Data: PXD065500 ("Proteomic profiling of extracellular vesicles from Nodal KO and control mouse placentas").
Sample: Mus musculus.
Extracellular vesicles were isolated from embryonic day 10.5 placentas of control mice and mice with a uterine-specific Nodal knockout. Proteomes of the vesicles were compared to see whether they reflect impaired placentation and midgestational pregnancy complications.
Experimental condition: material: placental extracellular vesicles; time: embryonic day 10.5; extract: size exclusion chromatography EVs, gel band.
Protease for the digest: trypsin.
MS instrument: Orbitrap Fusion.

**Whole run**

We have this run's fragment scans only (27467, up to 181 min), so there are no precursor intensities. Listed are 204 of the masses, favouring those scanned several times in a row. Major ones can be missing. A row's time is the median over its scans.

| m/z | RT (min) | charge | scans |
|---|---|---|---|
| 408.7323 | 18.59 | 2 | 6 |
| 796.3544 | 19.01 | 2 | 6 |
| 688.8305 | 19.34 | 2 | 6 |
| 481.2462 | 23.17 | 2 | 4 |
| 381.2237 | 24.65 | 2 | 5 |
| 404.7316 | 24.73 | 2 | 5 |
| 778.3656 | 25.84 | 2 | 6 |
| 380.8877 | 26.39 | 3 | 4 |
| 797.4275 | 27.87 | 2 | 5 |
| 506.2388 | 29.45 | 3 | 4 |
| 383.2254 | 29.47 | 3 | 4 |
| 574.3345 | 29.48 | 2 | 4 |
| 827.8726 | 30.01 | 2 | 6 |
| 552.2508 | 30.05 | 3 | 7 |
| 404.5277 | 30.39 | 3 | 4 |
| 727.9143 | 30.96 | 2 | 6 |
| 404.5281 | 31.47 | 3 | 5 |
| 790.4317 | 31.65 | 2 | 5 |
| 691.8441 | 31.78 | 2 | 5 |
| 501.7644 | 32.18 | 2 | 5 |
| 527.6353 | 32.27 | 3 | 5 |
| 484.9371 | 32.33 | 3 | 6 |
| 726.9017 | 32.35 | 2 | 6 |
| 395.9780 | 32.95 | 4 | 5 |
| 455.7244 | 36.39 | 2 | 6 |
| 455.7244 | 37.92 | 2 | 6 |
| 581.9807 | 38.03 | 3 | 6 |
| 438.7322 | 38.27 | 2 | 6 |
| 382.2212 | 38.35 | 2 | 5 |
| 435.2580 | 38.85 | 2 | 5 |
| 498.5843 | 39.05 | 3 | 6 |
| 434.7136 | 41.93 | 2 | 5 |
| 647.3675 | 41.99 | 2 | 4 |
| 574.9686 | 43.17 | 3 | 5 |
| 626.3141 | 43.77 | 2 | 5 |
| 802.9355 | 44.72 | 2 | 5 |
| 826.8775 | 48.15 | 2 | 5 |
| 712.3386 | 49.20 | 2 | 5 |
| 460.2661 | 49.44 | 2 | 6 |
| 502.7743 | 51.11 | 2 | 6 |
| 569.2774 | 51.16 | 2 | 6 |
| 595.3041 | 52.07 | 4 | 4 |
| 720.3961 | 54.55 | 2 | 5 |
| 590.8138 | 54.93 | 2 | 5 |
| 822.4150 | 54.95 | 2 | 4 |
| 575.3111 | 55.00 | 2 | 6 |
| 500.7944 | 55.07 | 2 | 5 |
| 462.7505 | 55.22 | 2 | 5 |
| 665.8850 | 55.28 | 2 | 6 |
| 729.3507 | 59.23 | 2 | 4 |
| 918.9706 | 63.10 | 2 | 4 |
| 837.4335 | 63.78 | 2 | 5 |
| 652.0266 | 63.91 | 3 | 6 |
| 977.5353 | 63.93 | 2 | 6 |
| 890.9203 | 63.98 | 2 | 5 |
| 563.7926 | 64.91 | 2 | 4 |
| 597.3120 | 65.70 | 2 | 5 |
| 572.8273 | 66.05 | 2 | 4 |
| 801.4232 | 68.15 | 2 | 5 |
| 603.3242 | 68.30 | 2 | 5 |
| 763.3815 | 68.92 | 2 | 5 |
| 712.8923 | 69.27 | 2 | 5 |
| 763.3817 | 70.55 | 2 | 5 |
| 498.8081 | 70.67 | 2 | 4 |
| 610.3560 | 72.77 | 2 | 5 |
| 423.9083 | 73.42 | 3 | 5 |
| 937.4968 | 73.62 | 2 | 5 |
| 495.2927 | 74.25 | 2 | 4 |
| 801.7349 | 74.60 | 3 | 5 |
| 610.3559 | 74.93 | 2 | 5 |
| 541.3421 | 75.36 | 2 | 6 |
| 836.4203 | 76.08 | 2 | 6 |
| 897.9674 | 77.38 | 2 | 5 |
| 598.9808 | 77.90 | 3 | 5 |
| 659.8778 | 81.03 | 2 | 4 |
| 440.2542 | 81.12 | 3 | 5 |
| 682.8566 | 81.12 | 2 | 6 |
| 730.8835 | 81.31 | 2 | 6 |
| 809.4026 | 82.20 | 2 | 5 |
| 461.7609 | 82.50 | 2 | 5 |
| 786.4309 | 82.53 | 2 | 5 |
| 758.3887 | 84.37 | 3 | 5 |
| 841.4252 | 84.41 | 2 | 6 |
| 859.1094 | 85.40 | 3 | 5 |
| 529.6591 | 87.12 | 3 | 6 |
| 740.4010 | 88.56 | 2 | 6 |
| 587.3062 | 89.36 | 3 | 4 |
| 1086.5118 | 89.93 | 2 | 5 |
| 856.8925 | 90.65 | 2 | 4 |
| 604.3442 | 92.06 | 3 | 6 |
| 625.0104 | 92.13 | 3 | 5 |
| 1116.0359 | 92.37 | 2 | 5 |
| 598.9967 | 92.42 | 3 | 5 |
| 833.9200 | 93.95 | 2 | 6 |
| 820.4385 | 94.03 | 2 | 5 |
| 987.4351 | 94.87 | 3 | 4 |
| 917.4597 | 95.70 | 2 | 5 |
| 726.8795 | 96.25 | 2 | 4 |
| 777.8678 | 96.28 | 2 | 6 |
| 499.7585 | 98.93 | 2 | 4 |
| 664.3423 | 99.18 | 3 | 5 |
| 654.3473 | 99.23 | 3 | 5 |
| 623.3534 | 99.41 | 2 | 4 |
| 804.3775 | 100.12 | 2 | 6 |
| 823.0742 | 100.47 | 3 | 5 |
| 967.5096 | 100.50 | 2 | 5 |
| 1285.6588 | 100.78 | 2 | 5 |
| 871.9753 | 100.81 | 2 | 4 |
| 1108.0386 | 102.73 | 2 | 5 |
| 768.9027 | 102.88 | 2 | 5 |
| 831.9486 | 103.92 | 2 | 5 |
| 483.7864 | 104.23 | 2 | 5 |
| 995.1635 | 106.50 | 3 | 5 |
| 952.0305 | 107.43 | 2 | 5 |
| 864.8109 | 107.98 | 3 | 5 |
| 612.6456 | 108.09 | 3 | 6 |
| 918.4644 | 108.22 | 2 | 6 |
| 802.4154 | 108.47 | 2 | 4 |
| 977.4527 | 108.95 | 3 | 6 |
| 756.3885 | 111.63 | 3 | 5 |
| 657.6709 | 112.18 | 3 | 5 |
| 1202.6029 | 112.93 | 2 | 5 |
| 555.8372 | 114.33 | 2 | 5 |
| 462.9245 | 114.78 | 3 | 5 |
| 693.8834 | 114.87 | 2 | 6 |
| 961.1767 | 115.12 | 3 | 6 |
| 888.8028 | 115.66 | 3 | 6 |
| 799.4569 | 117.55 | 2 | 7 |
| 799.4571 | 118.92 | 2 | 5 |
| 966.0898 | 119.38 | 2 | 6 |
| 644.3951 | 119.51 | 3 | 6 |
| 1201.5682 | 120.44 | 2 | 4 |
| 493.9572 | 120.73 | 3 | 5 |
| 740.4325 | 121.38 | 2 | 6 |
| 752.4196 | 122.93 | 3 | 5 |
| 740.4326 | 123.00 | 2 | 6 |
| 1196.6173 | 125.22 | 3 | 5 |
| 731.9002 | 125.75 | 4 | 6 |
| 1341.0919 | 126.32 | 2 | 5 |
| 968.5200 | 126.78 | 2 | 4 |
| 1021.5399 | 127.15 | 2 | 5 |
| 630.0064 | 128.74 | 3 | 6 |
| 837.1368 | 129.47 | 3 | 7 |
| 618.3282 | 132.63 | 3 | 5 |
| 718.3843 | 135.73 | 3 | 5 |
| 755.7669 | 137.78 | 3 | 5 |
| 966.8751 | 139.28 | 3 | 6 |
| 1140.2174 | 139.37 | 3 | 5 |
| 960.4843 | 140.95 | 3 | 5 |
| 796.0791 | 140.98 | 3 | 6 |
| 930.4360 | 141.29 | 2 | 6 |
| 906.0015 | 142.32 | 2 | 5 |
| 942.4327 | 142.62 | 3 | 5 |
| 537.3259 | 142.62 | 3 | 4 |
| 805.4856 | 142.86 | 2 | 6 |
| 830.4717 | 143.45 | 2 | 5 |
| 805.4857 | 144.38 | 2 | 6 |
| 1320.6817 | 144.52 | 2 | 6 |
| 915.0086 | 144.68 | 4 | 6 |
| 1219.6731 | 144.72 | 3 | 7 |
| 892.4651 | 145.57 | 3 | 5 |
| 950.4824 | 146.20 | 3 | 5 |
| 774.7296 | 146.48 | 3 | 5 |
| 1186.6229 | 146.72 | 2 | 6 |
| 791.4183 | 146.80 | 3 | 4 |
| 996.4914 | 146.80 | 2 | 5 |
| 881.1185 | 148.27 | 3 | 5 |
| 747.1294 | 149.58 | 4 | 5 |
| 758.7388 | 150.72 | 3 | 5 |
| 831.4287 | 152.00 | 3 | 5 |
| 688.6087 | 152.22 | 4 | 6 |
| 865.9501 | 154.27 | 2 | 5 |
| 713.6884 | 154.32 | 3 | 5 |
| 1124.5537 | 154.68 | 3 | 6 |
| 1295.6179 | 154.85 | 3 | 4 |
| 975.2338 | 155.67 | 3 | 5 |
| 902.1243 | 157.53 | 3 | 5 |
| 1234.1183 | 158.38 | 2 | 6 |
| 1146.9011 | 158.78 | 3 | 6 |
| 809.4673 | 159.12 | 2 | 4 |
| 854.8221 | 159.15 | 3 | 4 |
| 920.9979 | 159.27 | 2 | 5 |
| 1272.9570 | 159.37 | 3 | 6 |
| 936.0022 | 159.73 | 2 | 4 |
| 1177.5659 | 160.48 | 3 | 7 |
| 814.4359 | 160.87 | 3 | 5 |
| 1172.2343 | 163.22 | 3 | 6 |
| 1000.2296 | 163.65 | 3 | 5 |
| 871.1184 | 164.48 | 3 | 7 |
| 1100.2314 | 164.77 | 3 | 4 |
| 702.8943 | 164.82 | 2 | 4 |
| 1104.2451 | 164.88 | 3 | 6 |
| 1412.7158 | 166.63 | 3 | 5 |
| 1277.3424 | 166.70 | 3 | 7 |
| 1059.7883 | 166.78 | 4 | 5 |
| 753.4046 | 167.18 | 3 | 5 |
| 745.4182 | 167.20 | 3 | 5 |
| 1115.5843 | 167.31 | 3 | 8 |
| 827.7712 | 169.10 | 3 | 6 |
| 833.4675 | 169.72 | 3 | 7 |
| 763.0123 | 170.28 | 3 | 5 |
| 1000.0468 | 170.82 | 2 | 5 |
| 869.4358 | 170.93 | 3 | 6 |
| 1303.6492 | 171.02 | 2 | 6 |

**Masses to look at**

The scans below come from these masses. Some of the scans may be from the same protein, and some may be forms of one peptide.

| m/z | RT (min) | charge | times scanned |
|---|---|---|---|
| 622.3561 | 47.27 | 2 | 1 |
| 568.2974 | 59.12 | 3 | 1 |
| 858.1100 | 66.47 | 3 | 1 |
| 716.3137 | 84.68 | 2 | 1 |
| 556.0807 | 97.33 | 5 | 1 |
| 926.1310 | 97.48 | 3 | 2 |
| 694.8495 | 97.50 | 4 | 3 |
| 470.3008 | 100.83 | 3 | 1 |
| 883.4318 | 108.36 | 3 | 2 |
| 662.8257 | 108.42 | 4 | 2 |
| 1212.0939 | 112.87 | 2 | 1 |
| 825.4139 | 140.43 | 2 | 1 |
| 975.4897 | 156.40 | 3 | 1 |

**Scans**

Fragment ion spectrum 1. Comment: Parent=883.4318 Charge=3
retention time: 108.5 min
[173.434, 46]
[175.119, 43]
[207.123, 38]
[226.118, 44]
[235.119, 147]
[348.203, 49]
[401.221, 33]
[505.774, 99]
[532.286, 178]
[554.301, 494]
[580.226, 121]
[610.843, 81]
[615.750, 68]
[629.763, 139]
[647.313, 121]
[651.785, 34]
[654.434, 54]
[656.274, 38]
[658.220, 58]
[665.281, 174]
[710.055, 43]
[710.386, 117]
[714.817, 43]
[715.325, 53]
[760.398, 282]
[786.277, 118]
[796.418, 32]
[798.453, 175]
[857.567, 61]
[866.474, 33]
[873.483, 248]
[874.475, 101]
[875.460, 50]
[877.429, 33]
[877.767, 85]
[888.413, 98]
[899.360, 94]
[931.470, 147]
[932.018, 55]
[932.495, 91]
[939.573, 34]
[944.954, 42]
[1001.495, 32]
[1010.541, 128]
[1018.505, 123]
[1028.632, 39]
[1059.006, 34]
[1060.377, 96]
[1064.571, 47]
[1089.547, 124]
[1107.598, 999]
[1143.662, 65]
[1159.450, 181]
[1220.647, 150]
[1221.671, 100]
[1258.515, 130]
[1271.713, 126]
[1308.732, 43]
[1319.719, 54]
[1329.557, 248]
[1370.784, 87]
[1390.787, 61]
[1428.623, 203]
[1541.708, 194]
Peptide: TC[+58.0055]EEHQLC[+58.0055]VVAVLPHILDTGAAGR
Probability correct: 0.90
Peak annotations: {"y1": 175.119, "int. PH-CO": 207.123, "int. PH": 235.119, "int. LPH": 348.203, "y10^2": 505.774, "y6": 532.286, "y11^2": 554.301, "b9^2": 580.226, "y12^2": 610.843, "b10^2": 629.763, "y7": 647.313, "b11-H2O^2": 656.274, "b5": 658.220, "b11^2": 665.281, "b12^2": 714.817, "b12^2 isotope": 715.325, "y8": 760.398, "b6": 786.277, "y17-H2O^2": 866.474, "y9": 873.483, "y9 isotope": 874.475, "parent-H2O^3": 877.429, "parent-NH3^3": 877.767, "b15^2": 888.413, "b7": 899.360, "y18^2": 932.018, "b16^2": 944.954, "b17^2": 1001.495, "y10": 1010.541, "b18^2": 1059.006, "b8": 1060.377, "y20^2": 1064.571, "y11": 1107.598, "b9": 1159.450, "b10": 1258.515, "b11": 1329.557, "y14": 1390.787, "b12": 1428.623, "b13": 1541.708}

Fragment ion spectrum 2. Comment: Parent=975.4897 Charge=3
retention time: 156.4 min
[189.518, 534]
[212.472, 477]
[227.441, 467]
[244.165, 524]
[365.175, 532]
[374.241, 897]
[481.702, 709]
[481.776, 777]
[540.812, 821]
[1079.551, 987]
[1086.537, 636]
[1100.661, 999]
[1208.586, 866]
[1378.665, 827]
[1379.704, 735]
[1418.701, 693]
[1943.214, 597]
Peptide: DDLQTNSFAVLLTQGLESNDFEILNK
Probability correct: 0.60
Peak annotations: {"y4^2": 244.165, "y3": 374.241, "y9": 1079.551, "y10": 1208.586, "y12": 1378.665, "b13": 1418.701}

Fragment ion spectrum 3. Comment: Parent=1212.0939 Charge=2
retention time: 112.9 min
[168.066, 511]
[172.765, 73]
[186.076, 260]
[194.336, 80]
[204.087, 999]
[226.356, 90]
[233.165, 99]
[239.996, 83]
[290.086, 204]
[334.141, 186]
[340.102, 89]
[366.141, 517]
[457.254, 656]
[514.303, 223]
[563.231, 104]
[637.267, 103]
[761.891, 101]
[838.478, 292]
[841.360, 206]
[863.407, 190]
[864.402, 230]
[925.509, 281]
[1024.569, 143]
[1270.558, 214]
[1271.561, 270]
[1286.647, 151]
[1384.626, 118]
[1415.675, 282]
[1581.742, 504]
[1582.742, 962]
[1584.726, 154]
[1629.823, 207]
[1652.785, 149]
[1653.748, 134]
Peptide: VFVGEDFTIEC[+58.0055]TVSPVQPLER
Probability correct: 0.90
Peak annotations: {"y4": 514.303, "y7": 838.478, "y8": 925.509, "y9": 1024.569, "y11": 1286.647, "y12": 1415.675, "y14": 1629.823}

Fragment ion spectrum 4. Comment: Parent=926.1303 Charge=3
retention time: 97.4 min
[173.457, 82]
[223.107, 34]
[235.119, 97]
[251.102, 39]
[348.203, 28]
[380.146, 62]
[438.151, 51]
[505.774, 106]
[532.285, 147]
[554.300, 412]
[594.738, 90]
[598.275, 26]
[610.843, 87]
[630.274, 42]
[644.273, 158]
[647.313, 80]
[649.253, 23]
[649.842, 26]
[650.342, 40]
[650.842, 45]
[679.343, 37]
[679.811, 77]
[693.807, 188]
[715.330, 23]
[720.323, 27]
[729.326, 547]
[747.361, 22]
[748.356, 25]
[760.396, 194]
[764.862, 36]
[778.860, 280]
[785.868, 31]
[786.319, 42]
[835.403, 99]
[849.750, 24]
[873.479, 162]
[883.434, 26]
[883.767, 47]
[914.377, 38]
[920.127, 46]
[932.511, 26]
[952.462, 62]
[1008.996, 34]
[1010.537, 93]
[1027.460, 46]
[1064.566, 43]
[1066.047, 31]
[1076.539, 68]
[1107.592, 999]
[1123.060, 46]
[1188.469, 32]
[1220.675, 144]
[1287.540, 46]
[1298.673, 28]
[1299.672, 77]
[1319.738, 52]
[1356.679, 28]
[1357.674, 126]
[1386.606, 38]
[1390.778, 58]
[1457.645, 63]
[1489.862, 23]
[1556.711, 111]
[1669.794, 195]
Relative to scan 1, the neutral mass is about 128.10 Da heavier. Recurring here: scan 1's y9, y10, y10^2, y11, y11^2, y12^2, y14 and y20^2. Shifted by that mass, divided by the ion's charge: scan 1's b6 to 914.377 (b7 here), b7 to 1027.460 (b8 here), b8 to 1188.469 (b9 here), b9 to 1287.540 (b10 here), b9^2 to 644.273 (b10^2 here).
Peptide: KTC[+58.0055]EEHQLC[+58.0055]VVAVLPHILDTGAAGR
Probability correct: 0.90
Peak annotations: {"int. PH": 235.119, "int. LPH": 348.203, "y10^2": 505.774, "y6": 532.285, "y11^2": 554.300, "b9^2": 594.738, "y12^2": 610.843, "b10^2": 644.273, "y7": 647.313, "b5": 649.253, "b11^2": 693.807, "b12-H2O^2": 720.323, "b12^2": 729.326, "y8": 760.396, "b13^2": 778.860, "b14^2": 835.403, "y23^3": 849.750, "y9": 873.479, "y24^3": 883.434, "y24^3 isotope": 883.767, "b7": 914.377, "parent-H2O^3": 920.127, "b16^2": 952.462, "b17^2": 1008.996, "y10": 1010.537, "b8": 1027.460, "y20^2": 1064.566, "y11": 1107.592, "b19^2": 1123.060, "b9": 1188.469, "y12": 1220.675, "b10": 1287.540, "y13": 1319.738, "b11": 1386.606, "y14": 1390.778, "b12": 1457.645, "y15": 1489.862, "b13": 1556.711, "b14": 1669.794}

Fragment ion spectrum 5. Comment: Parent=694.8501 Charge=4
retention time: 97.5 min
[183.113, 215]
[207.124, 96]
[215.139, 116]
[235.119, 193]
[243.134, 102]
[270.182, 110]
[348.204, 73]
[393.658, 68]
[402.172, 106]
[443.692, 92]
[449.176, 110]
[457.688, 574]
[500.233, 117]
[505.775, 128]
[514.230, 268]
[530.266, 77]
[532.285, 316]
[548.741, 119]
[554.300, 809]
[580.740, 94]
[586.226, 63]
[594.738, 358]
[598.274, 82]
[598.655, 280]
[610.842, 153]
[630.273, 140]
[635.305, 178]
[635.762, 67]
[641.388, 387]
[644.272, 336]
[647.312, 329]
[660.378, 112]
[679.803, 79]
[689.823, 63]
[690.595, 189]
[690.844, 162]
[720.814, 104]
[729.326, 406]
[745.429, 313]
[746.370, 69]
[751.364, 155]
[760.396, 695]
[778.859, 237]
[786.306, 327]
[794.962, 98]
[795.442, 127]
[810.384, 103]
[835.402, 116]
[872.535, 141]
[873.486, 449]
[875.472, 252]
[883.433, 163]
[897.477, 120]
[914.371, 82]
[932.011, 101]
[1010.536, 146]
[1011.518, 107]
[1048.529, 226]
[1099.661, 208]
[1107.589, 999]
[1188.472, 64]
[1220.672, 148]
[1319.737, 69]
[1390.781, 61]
Same neutral mass as scan 4, in a different charge state and at about the same time. Shared peaks include scan 4's y10^2, y11, y11^2, y12, y12^2, y13, y14 and y24^3.
Peptide: KTC[+58.0055]EEHQLC[+58.0055]VVAVLPHILDTGAAGR
Probability correct: 0.90
Peak annotations: {"int. PH-CO": 207.124, "int. PH": 235.119, "int. VVA": 270.182, "int. LPH": 348.204, "b6^2": 393.658, "b7-NH3^2": 449.176, "b7^2": 457.688, "y10^2": 505.775, "b8^2": 514.230, "y6": 532.285, "y11^2": 554.300, "b9-NH3^2": 586.226, "b9^2": 594.738, "y12^2": 610.842, "b16^3": 635.305, "b10-NH3^2": 635.762, "b10^2": 644.272, "y7": 647.312, "y13^2": 660.378, "parent-NH3^4": 690.595, "parent-NH3^4 isotope": 690.844, "b12-NH3^2": 720.814, "b12^2": 729.326, "y15^2": 745.429, "y8": 760.396, "b13^2": 778.859, "b6": 786.306, "y16^2": 794.962, "b14^2": 835.402, "y9": 873.486, "y17^2": 875.472, "y24^3": 883.433, "b7": 914.371, "y18^2": 932.011, "y10": 1010.536, "y11": 1107.589, "b9": 1188.472, "y12": 1220.672, "y13": 1319.737, "y14": 1390.781}

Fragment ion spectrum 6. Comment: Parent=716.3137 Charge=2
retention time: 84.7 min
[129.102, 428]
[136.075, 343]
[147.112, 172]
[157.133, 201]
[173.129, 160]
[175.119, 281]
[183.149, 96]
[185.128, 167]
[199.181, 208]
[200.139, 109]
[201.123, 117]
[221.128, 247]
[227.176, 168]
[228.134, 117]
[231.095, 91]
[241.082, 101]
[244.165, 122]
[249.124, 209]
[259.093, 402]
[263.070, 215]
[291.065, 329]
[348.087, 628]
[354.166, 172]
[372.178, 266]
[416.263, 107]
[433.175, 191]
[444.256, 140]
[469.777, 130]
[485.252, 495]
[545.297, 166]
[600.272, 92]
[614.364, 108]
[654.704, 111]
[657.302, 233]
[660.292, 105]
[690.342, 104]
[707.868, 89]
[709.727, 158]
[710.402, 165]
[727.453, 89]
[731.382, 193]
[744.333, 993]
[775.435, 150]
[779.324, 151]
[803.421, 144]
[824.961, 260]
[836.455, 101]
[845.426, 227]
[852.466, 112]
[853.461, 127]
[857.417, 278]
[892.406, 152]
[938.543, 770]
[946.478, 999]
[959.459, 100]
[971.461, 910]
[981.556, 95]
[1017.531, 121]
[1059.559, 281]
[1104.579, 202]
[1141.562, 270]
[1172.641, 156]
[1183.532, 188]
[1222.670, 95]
Peptide: C[+58.0055]EGINISGN[+0.9840]FYR
Probability correct: 0.90
Peak annotations: {"imm Y": 136.075, "y1": 175.119, "a2": 263.070, "b2": 291.065, "b3": 348.087, "y3": 485.252, "y5": 657.302, "y6": 744.333, "y7": 857.417, "y8": 971.461, "y10": 1141.562}

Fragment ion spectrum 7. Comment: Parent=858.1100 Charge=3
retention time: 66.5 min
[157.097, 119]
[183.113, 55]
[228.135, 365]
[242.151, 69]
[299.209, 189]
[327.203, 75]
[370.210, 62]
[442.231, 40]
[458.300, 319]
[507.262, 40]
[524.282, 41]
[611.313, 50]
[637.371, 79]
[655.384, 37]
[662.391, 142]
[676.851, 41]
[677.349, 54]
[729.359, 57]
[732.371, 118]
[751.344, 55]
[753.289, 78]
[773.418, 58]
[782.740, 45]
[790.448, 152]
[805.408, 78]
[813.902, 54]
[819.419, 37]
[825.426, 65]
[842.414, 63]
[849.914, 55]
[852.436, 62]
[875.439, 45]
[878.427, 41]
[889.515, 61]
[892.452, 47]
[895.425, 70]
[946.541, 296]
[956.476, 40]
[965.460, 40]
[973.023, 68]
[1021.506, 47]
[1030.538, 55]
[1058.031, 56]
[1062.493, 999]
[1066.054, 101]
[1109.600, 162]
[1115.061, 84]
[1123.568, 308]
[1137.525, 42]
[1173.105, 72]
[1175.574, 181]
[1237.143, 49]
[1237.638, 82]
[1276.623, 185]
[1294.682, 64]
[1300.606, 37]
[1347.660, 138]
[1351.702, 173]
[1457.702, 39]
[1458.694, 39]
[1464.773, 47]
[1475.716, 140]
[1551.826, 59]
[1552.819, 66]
Peptide: VGAVN[+0.9840]ADKHQSLGGQYGVQGFPTIK
Probability correct: 0.99
Peak annotations: {"b2": 157.097, "b3": 228.135, "a4": 299.209, "b4": 327.203, "b5": 442.231, "y4": 458.300, "b12^2": 611.313, "y6": 662.391, "b15^2": 732.371, "y7-NH3": 773.418, "y7": 790.448, "b16^2": 813.902, "b17^2": 842.414, "parent-NH3^3": 852.436, "b9-H2O": 875.439, "y8": 889.515, "y9": 946.541, "y18^2": 973.023, "b10": 1021.506, "y19^2": 1030.538, "b21^2": 1058.031, "y20^2": 1066.054, "y10": 1109.600, "y21-NH3^2": 1115.061, "y21^2": 1123.568, "y22^2": 1173.105, "y24^2": 1237.143, "y24^2 isotope": 1237.638, "y12": 1294.682, "y13": 1351.702, "y14": 1464.773, "y15": 1551.826, "y15 isotope": 1552.819}

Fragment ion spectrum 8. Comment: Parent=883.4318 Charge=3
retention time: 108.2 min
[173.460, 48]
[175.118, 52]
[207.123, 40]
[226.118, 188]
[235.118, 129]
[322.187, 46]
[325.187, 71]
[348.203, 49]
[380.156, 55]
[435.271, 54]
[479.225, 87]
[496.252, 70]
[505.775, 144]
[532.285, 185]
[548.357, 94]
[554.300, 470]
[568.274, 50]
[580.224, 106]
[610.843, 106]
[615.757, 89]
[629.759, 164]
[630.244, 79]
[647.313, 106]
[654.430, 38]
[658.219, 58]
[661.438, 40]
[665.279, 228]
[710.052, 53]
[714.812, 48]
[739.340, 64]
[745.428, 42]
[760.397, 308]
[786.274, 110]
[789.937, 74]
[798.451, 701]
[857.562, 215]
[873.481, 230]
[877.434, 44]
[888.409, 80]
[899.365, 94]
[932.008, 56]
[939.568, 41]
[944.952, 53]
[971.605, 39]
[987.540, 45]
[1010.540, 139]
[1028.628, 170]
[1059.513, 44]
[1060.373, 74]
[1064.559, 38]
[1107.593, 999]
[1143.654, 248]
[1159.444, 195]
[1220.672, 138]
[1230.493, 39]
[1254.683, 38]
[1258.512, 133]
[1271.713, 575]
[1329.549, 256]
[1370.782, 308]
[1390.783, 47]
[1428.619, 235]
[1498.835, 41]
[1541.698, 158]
The same precursor as scan 1 and at about the same time. The peaks in common include that scan's y9, y10, y10^2, y11, y11^2, y12^2, y14 and y18^2.
Peptide: TC[+58.0055]EEHQLC[+58.0055]VVAVLPHILDTGAAGR
Probability correct: 0.90
Peak annotations: {"y1": 175.118, "int. PH-CO": 207.123, "int. PH": 235.118, "int. LPH": 348.203, "y10^2": 505.775, "y6": 532.285, "y11^2": 554.300, "b9^2": 580.224, "y12^2": 610.843, "b10^2": 629.759, "y7": 647.313, "b5": 658.219, "b11^2": 665.279, "b12^2": 714.812, "y15^2": 745.428, "y8": 760.397, "b6": 786.274, "y9": 873.481, "parent-H2O^3": 877.434, "b15^2": 888.409, "b7": 899.365, "y18^2": 932.008, "b16^2": 944.952, "y10": 1010.540, "b8": 1060.373, "y11": 1107.593, "b9": 1159.444, "y12": 1220.672, "b10": 1258.512, "b11": 1329.549, "y14": 1390.783, "b12": 1428.619, "b13": 1541.698}

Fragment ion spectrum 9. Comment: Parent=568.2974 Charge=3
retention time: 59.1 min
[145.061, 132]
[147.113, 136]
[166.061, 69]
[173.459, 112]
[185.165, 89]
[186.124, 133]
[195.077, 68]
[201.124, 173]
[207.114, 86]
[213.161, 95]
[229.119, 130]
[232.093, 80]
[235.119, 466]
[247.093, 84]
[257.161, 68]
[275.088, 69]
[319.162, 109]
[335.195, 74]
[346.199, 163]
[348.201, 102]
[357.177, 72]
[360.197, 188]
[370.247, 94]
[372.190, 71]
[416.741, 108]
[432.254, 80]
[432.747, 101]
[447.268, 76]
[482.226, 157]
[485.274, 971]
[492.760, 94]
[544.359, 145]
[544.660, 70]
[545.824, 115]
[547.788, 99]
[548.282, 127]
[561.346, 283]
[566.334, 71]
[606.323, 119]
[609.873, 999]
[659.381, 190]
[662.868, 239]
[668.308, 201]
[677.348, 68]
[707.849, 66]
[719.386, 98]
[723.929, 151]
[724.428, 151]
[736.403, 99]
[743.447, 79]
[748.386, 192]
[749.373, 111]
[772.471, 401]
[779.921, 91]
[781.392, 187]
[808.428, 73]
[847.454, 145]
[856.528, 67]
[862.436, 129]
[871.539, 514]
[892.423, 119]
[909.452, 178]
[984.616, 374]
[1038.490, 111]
Peptide: SGSFLVQHVANLDTSK
Probability correct: 0.99
Peak annotations: {"b2": 145.061, "y1": 147.113, "b3": 232.093, "y3": 335.195, "y9^2": 492.760, "y10-H2O^2": 547.788, "y10-NH3^2": 548.282, "y11^2": 606.323, "y12^2": 662.868, "y6": 677.348, "y13^2": 736.403, "y7": 748.386, "y14^2": 779.921, "y15^2": 808.428, "y8": 847.454}

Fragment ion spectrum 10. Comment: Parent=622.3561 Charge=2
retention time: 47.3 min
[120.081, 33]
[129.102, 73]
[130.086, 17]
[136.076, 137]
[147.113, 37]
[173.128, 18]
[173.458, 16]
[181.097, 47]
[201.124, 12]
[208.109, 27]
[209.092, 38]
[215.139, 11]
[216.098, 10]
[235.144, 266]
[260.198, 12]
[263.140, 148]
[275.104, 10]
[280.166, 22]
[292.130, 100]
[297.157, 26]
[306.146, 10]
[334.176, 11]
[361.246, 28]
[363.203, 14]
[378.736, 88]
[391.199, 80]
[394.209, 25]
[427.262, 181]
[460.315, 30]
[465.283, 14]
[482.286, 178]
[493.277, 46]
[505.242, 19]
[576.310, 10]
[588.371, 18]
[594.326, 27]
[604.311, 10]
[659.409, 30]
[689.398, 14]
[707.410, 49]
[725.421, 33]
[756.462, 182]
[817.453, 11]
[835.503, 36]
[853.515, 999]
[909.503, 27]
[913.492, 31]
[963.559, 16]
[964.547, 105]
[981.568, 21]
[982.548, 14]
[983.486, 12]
Peptide: VYQPPAQVTLK
Probability correct: 0.99
Peak annotations: {"y1-H2O": 129.102, "y1-NH3": 130.086, "imm Y": 136.076, "y1": 147.113, "int. VT-CO": 173.128, "int. VT": 201.124, "int. TL": 215.139, "a2": 235.144, "y2": 260.198, "b2": 263.140, "int. YQ": 292.130, "int. PAQ": 297.157, "y3": 361.246, "a3": 363.203, "y7^2": 378.736, "b3": 391.199, "int. QPPA": 394.209, "y8^2": 427.262, "y4": 460.315, "y9-H2O^2": 482.286, "int. PPAQV": 493.277, "y5": 588.371, "int. PPAQVT": 594.326, "y6": 659.409, "y7": 756.462, "y8-H2O": 835.503, "y8": 853.515, "y9-H2O": 963.559, "y9-NH3": 964.547, "y9": 981.568}

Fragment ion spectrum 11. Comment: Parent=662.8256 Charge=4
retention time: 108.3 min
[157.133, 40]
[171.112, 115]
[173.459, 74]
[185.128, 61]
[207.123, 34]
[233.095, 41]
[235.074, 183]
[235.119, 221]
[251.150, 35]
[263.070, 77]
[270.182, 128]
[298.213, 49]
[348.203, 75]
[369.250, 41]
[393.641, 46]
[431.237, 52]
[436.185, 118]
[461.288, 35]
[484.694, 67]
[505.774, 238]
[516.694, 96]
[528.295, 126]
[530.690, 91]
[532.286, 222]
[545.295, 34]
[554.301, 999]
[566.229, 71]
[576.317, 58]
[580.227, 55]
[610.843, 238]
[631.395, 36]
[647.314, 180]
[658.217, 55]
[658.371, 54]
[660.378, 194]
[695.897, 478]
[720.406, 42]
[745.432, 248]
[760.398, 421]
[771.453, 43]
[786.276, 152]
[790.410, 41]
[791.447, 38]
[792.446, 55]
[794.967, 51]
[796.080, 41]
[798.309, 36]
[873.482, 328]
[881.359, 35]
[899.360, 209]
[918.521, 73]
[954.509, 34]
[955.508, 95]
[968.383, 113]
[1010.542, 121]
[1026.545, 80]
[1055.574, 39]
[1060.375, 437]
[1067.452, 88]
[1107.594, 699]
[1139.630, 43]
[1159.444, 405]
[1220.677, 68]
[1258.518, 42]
Same neutral mass as scan 1, in a different charge state and at about the same time. The peaks in common include scan 1's y7, y8, y9, y10, y10^2, y11, y11^2 and y12^2.
Peptide: TC[+58.0055]EEHQLC[+58.0055]VVAVLPHILDTGAAGR
Probability correct: 0.90
Peak annotations: {"int. VA": 171.112, "int. PH-CO": 207.123, "a2": 235.074, "int. PH": 235.119, "int. HI": 251.150, "b2": 263.070, "int. VVA": 270.182, "int. LPH": 348.203, "b6^2": 393.641, "y5": 431.237, "int. LPHI": 461.288, "y10^2": 505.774, "b8^2": 530.690, "y6": 532.286, "y11-H2O^2": 545.295, "y11^2": 554.301, "int. PHILD": 576.317, "b9^2": 580.227, "y12^2": 610.843, "y7": 647.314, "b5": 658.217, "y13^2": 660.378, "y14^2": 695.897, "y15^2": 745.432, "y8": 760.398, "b6": 786.276, "y16^2": 794.967, "y22^3": 796.080, "y9": 873.482, "b7": 899.360, "y10": 1010.542, "y20-H2O^2": 1055.574, "b8": 1060.375, "y11": 1107.594, "b9": 1159.444, "y12": 1220.677, "b10": 1258.518}
Another precursor seems to contribute: ALLAYAFALAGNK, 2+, precursor 661.88. Ions: b2 185.128, b3 298.213, b4 369.250, y7 720.406, y8 791.447, y9 954.509

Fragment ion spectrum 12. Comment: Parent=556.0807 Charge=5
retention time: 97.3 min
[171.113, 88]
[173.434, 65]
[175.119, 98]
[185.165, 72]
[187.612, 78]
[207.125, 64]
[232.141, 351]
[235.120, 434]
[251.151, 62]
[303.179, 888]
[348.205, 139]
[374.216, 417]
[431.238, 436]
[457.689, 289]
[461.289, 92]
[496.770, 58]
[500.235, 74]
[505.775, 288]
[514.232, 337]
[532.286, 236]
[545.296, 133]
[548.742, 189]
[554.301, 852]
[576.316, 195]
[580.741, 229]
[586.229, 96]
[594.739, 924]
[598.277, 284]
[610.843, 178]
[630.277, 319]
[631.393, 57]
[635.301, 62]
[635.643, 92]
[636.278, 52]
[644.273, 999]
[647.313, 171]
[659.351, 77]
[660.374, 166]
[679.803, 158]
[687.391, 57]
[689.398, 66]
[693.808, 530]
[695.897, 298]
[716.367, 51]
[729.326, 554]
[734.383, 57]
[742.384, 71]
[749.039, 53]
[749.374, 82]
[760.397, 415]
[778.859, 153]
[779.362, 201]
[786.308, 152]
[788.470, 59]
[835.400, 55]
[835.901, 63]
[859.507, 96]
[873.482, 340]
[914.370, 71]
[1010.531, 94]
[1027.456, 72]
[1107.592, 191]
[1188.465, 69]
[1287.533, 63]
The same neutral mass as scan 4, at another charge and at about the same time. Shared peaks include that scan's y6, y7, y8, y9, y10^2, y11, y11^2 and y12^2.
Peptide: KTC[+58.0055]EEHQLC[+58.0055]VVAVLPHILDTGAAGR
Probability correct: 0.90
Peak annotations: {"int. VA": 171.113, "y1": 175.119, "y4^2": 187.612, "int. PH-CO": 207.125, "y2": 232.141, "int. PH": 235.120, "int. HI": 251.151, "y3": 303.179, "int. LPH": 348.205, "y4": 374.216, "y5": 431.238, "b7^2": 457.689, "int. LPHI": 461.289, "y10-H2O^2": 496.770, "y10^2": 505.775, "b8^2": 514.232, "y6": 532.286, "y11-H2O^2": 545.296, "y11^2": 554.301, "int. PHILD": 576.316, "b9-NH3^2": 586.229, "b9^2": 594.739, "y12^2": 610.843, "b10^2": 644.273, "y7": 647.313, "y13^2": 660.374, "b11^2": 693.808, "y14^2": 695.897, "b12^2": 729.326, "y8-H2O": 742.384, "b19^3": 749.039, "b19^3 isotope": 749.374, "y8": 760.397, "b13^2": 778.859, "b13^2 isotope": 779.362, "b6": 786.308, "b14^2": 835.400, "b14^2 isotope": 835.901, "y9": 873.482, "b7": 914.370, "b8": 1027.456, "y11": 1107.592, "b9": 1188.465, "b10": 1287.533}

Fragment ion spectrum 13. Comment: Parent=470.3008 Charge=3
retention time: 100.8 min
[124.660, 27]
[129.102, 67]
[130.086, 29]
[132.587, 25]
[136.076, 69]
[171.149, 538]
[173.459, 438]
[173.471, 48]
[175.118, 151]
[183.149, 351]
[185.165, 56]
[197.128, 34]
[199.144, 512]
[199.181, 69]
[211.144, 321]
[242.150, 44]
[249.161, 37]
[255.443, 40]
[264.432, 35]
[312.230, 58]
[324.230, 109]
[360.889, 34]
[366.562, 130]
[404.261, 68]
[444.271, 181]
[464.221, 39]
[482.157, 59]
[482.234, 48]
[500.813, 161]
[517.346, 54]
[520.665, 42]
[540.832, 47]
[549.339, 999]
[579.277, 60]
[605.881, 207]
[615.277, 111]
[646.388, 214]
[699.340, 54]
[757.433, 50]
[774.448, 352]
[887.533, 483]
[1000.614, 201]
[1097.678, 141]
Peptide: VVIPLLQELTKR
Probability correct: 0.99
Peak annotations: {"a2": 171.149, "y1": 175.118, "int. IP-CO": 183.149, "b2": 199.144, "int. IP": 211.144, "int. LQ": 242.150, "b3": 312.230, "int. IPL": 324.230, "y9^3": 366.562, "y3": 404.261, "y7^2": 444.271, "y8^2": 500.813, "y4": 517.346, "y9-NH3^2": 540.832, "y9^2": 549.339, "y10^2": 605.881, "y5": 646.388, "y6": 774.448, "y7": 887.533, "y8": 1000.614, "y9": 1097.678}

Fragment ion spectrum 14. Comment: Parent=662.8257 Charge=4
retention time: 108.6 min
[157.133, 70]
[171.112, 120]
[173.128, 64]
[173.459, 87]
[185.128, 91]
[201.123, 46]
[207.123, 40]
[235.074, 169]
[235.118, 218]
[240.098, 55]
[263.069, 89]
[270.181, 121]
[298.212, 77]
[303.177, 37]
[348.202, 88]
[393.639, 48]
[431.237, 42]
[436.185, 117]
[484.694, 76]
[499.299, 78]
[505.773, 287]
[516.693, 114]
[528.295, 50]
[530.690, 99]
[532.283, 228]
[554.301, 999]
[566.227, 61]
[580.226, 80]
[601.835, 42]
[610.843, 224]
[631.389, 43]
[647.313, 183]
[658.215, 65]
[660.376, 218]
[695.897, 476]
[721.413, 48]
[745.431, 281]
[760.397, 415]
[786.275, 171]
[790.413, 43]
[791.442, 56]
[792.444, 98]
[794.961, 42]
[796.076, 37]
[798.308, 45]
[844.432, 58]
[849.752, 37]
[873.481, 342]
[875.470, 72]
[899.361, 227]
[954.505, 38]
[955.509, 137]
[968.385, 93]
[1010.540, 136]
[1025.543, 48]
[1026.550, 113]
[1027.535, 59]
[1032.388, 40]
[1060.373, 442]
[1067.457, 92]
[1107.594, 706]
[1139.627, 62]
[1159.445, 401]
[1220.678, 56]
The same neutral mass as scan 1, in a different charge state and at about the same time. Recurring here: scan 1's y7, y8, y9, y10, y10^2, y11, y11^2 and y12^2.
Peptide: TC[+58.0055]EEHQLC[+58.0055]VVAVLPHILDTGAAGR
Probability correct: 0.90
Peak annotations: {"int. VA": 171.112, "int. PH-CO": 207.123, "a2": 235.074, "int. PH": 235.118, "b2": 263.069, "int. VVA": 270.181, "y3": 303.177, "int. LPH": 348.202, "b6^2": 393.639, "y5": 431.237, "y10^2": 505.773, "b8^2": 530.690, "y6": 532.283, "y11^2": 554.301, "b9^2": 580.226, "y12-H2O^2": 601.835, "y12^2": 610.843, "y7": 647.313, "b5": 658.215, "y13^2": 660.376, "y14^2": 695.897, "y15^2": 745.431, "y8": 760.397, "b6": 786.275, "y16^2": 794.961, "y22^3": 796.076, "y23^3": 849.752, "y9": 873.481, "y17^2": 875.470, "b7": 899.361, "y10": 1010.540, "a8": 1032.388, "b8": 1060.373, "y11": 1107.594, "b9": 1159.445, "y12": 1220.678}
Another precursor seems to contribute: ALLAYAFALAGNK, 2+, precursor 661.88. Ions: b2 185.128, b3 298.212, y8 791.442, y9 954.505, y10 1025.543

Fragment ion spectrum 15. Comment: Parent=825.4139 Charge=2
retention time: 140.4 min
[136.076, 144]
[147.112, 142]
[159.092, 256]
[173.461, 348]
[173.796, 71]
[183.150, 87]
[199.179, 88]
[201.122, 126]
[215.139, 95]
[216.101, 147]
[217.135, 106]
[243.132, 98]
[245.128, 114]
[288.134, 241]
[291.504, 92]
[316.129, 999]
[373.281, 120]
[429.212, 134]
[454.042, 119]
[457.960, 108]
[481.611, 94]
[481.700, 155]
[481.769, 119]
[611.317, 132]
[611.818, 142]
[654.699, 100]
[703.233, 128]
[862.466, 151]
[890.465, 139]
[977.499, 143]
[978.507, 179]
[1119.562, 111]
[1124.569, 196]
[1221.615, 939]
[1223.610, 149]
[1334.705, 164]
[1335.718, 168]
Peptide: WELPFSEVIDWTK
Probability correct: 0.99
Peak annotations: {"y1": 147.112, "imm W": 159.092, "int. EL-CO": 215.139, "int. PF-CO": 217.135, "int. EL": 243.132, "int. PF": 245.128, "a2": 288.134, "b2": 316.129, "b3": 429.212, "y10^2": 611.317, "y10^2 isotope": 611.818, "y7": 890.465, "y8": 977.499, "y9": 1124.569, "y10": 1221.615, "y11": 1334.705, "y11 isotope": 1335.718}

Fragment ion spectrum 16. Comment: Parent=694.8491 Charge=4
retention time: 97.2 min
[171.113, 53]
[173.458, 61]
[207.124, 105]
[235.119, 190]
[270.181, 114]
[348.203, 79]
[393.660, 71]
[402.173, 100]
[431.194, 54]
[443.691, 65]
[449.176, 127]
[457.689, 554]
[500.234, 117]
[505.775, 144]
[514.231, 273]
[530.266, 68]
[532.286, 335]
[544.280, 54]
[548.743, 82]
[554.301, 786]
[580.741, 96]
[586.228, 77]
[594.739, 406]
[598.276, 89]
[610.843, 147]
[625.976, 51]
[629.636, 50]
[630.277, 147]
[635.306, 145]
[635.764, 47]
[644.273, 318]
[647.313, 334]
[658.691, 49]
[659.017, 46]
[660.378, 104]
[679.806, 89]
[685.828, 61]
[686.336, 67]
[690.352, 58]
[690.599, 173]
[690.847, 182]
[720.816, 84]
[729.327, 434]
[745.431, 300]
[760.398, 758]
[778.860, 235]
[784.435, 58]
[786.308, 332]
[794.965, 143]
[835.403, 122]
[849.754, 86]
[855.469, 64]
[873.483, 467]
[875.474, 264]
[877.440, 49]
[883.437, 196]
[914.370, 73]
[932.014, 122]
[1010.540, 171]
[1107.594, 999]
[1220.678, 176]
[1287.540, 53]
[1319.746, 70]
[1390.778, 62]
Same neutral mass as scan 12, at another charge and at about the same time. Recurring here: that scan's y7, y8, y9, y10^2, y11, y11^2, y12^2 and y13^2.
Peptide: KTC[+58.0055]EEHQLC[+58.0055]VVAVLPHILDTGAAGR
Probability correct: 0.90
Peak annotations: {"int. VA": 171.113, "int. PH-CO": 207.124, "int. PH": 235.119, "int. VVA": 270.181, "int. LPH": 348.203, "b6^2": 393.660, "int. C[+58.0055]VVA": 431.194, "b7-NH3^2": 449.176, "b7^2": 457.689, "y10^2": 505.775, "b8^2": 514.231, "y6": 532.286, "y11^2": 554.301, "b9-NH3^2": 586.228, "b9^2": 594.739, "y12^2": 610.843, "b16^3": 635.306, "b10-NH3^2": 635.764, "b10^2": 644.273, "y7": 647.313, "y13^2": 660.378, "parent-H2O^4": 690.352, "parent-NH3^4": 690.599, "parent-NH3^4 isotope": 690.847, "b12-NH3^2": 720.816, "b12^2": 729.327, "y15^2": 745.431, "y8": 760.398, "b13^2": 778.860, "b6": 786.308, "y16^2": 794.965, "b14^2": 835.403, "y23^3": 849.754, "y9-H2O": 855.469, "y9": 873.483, "y17^2": 875.474, "y24^3": 883.437, "b7": 914.370, "y18^2": 932.014, "y10": 1010.540, "y11": 1107.594, "y12": 1220.678, "b10": 1287.540, "y13": 1319.746, "y14": 1390.778}

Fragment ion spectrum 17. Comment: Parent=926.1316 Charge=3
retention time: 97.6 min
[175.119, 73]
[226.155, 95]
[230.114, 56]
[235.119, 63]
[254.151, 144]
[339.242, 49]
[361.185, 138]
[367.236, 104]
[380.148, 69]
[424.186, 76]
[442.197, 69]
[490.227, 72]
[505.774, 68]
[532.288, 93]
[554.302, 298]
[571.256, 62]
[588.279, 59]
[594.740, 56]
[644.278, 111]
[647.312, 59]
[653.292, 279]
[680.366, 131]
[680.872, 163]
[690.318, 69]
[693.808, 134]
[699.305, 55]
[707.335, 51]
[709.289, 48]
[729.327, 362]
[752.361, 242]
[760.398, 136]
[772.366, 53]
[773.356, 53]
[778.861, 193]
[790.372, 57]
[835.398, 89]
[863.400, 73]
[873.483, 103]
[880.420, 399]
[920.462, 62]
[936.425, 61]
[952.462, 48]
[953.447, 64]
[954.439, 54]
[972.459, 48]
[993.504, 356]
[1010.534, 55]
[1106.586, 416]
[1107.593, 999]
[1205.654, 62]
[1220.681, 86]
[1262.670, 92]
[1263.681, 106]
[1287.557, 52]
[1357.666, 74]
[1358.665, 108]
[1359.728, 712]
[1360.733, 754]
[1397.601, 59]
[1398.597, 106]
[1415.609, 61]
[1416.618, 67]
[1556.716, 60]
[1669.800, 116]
Same neutral mass as scan 5, at another charge and at about the same time. The peaks in common include scan 5's y7, y8, y9, y10, y10^2, y11, y11^2 and y12.
Peptide: KTC[+58.0055]EEHQLC[+58.0055]VVAVLPHILDTGAAGR
Probability correct: 0.90
Peak annotations: {"y1": 175.119, "int. TGA": 230.114, "y10^2": 505.774, "y6": 532.288, "y11^2": 554.302, "b9^2": 594.740, "b10^2": 644.278, "y7": 647.312, "b11^2": 693.808, "b12^2": 729.327, "y8": 760.398, "b13^2": 778.861, "b14^2": 835.398, "y9": 873.483, "parent-NH3^3": 920.462, "b16^2": 952.462, "y10": 1010.534, "y11": 1107.593, "y12": 1220.681, "b13": 1556.716, "b14": 1669.800}

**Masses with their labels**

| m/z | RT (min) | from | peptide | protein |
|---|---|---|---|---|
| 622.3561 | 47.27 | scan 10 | VYQPPAQVTLK | Icam2 |
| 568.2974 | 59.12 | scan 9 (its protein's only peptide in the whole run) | SGSFLVQHVANLDTSK | Sema4c (rests on one peptide) |
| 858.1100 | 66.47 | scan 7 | VGAVN[+0.9840]ADKHQSLGGQYGVQGFPTIK | Pdia6 |
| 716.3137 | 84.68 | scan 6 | C[+58.0055]EGINISGN[+0.9840]FYR | Rpl13a |
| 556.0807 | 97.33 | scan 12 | KTC[+58.0055]EEHQLC[+58.0055]VVAVLPHILDTGAAGR | Pdia6 |
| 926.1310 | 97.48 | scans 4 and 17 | KTC[+58.0055]EEHQLC[+58.0055]VVAVLPHILDTGAAGR | Pdia6 |
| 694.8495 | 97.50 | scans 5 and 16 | KTC[+58.0055]EEHQLC[+58.0055]VVAVLPHILDTGAAGR | Pdia6 |
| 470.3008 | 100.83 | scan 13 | VVIPLLQELTKR | Wdr43 |
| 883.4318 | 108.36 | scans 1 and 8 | TC[+58.0055]EEHQLC[+58.0055]VVAVLPHILDTGAAGR | Pdia6 |
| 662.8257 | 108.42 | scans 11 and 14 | TC[+58.0055]EEHQLC[+58.0055]VVAVLPHILDTGAAGR | Pdia6 |
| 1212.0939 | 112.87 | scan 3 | VFVGEDFTIEC[+58.0055]TVSPVQPLER | Icam2 |
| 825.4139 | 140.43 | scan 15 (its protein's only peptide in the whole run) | WELPFSEVIDWTK | Extl1 (rests on one peptide) |
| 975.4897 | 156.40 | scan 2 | DDLQTNSFAVLLTQGLESNDFEILNK (uncertain) | Wdr43, if the peptide is right |

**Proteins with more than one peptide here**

- Scans 1, 4, 5, 7, 8, 11, 12, 14, 16 and 17: 3 peptides of Protein disulfide-isomerase A6 (Pdia6, Q922R8). These scans cover residues 78-102 and 289-313 of its 440 residues.
- Scans 3 and 10: 2 peptides of Intercellular adhesion molecule 2 (Icam2, P35330). These scans cover residues 108-118 and 124-144 of its 277 residues.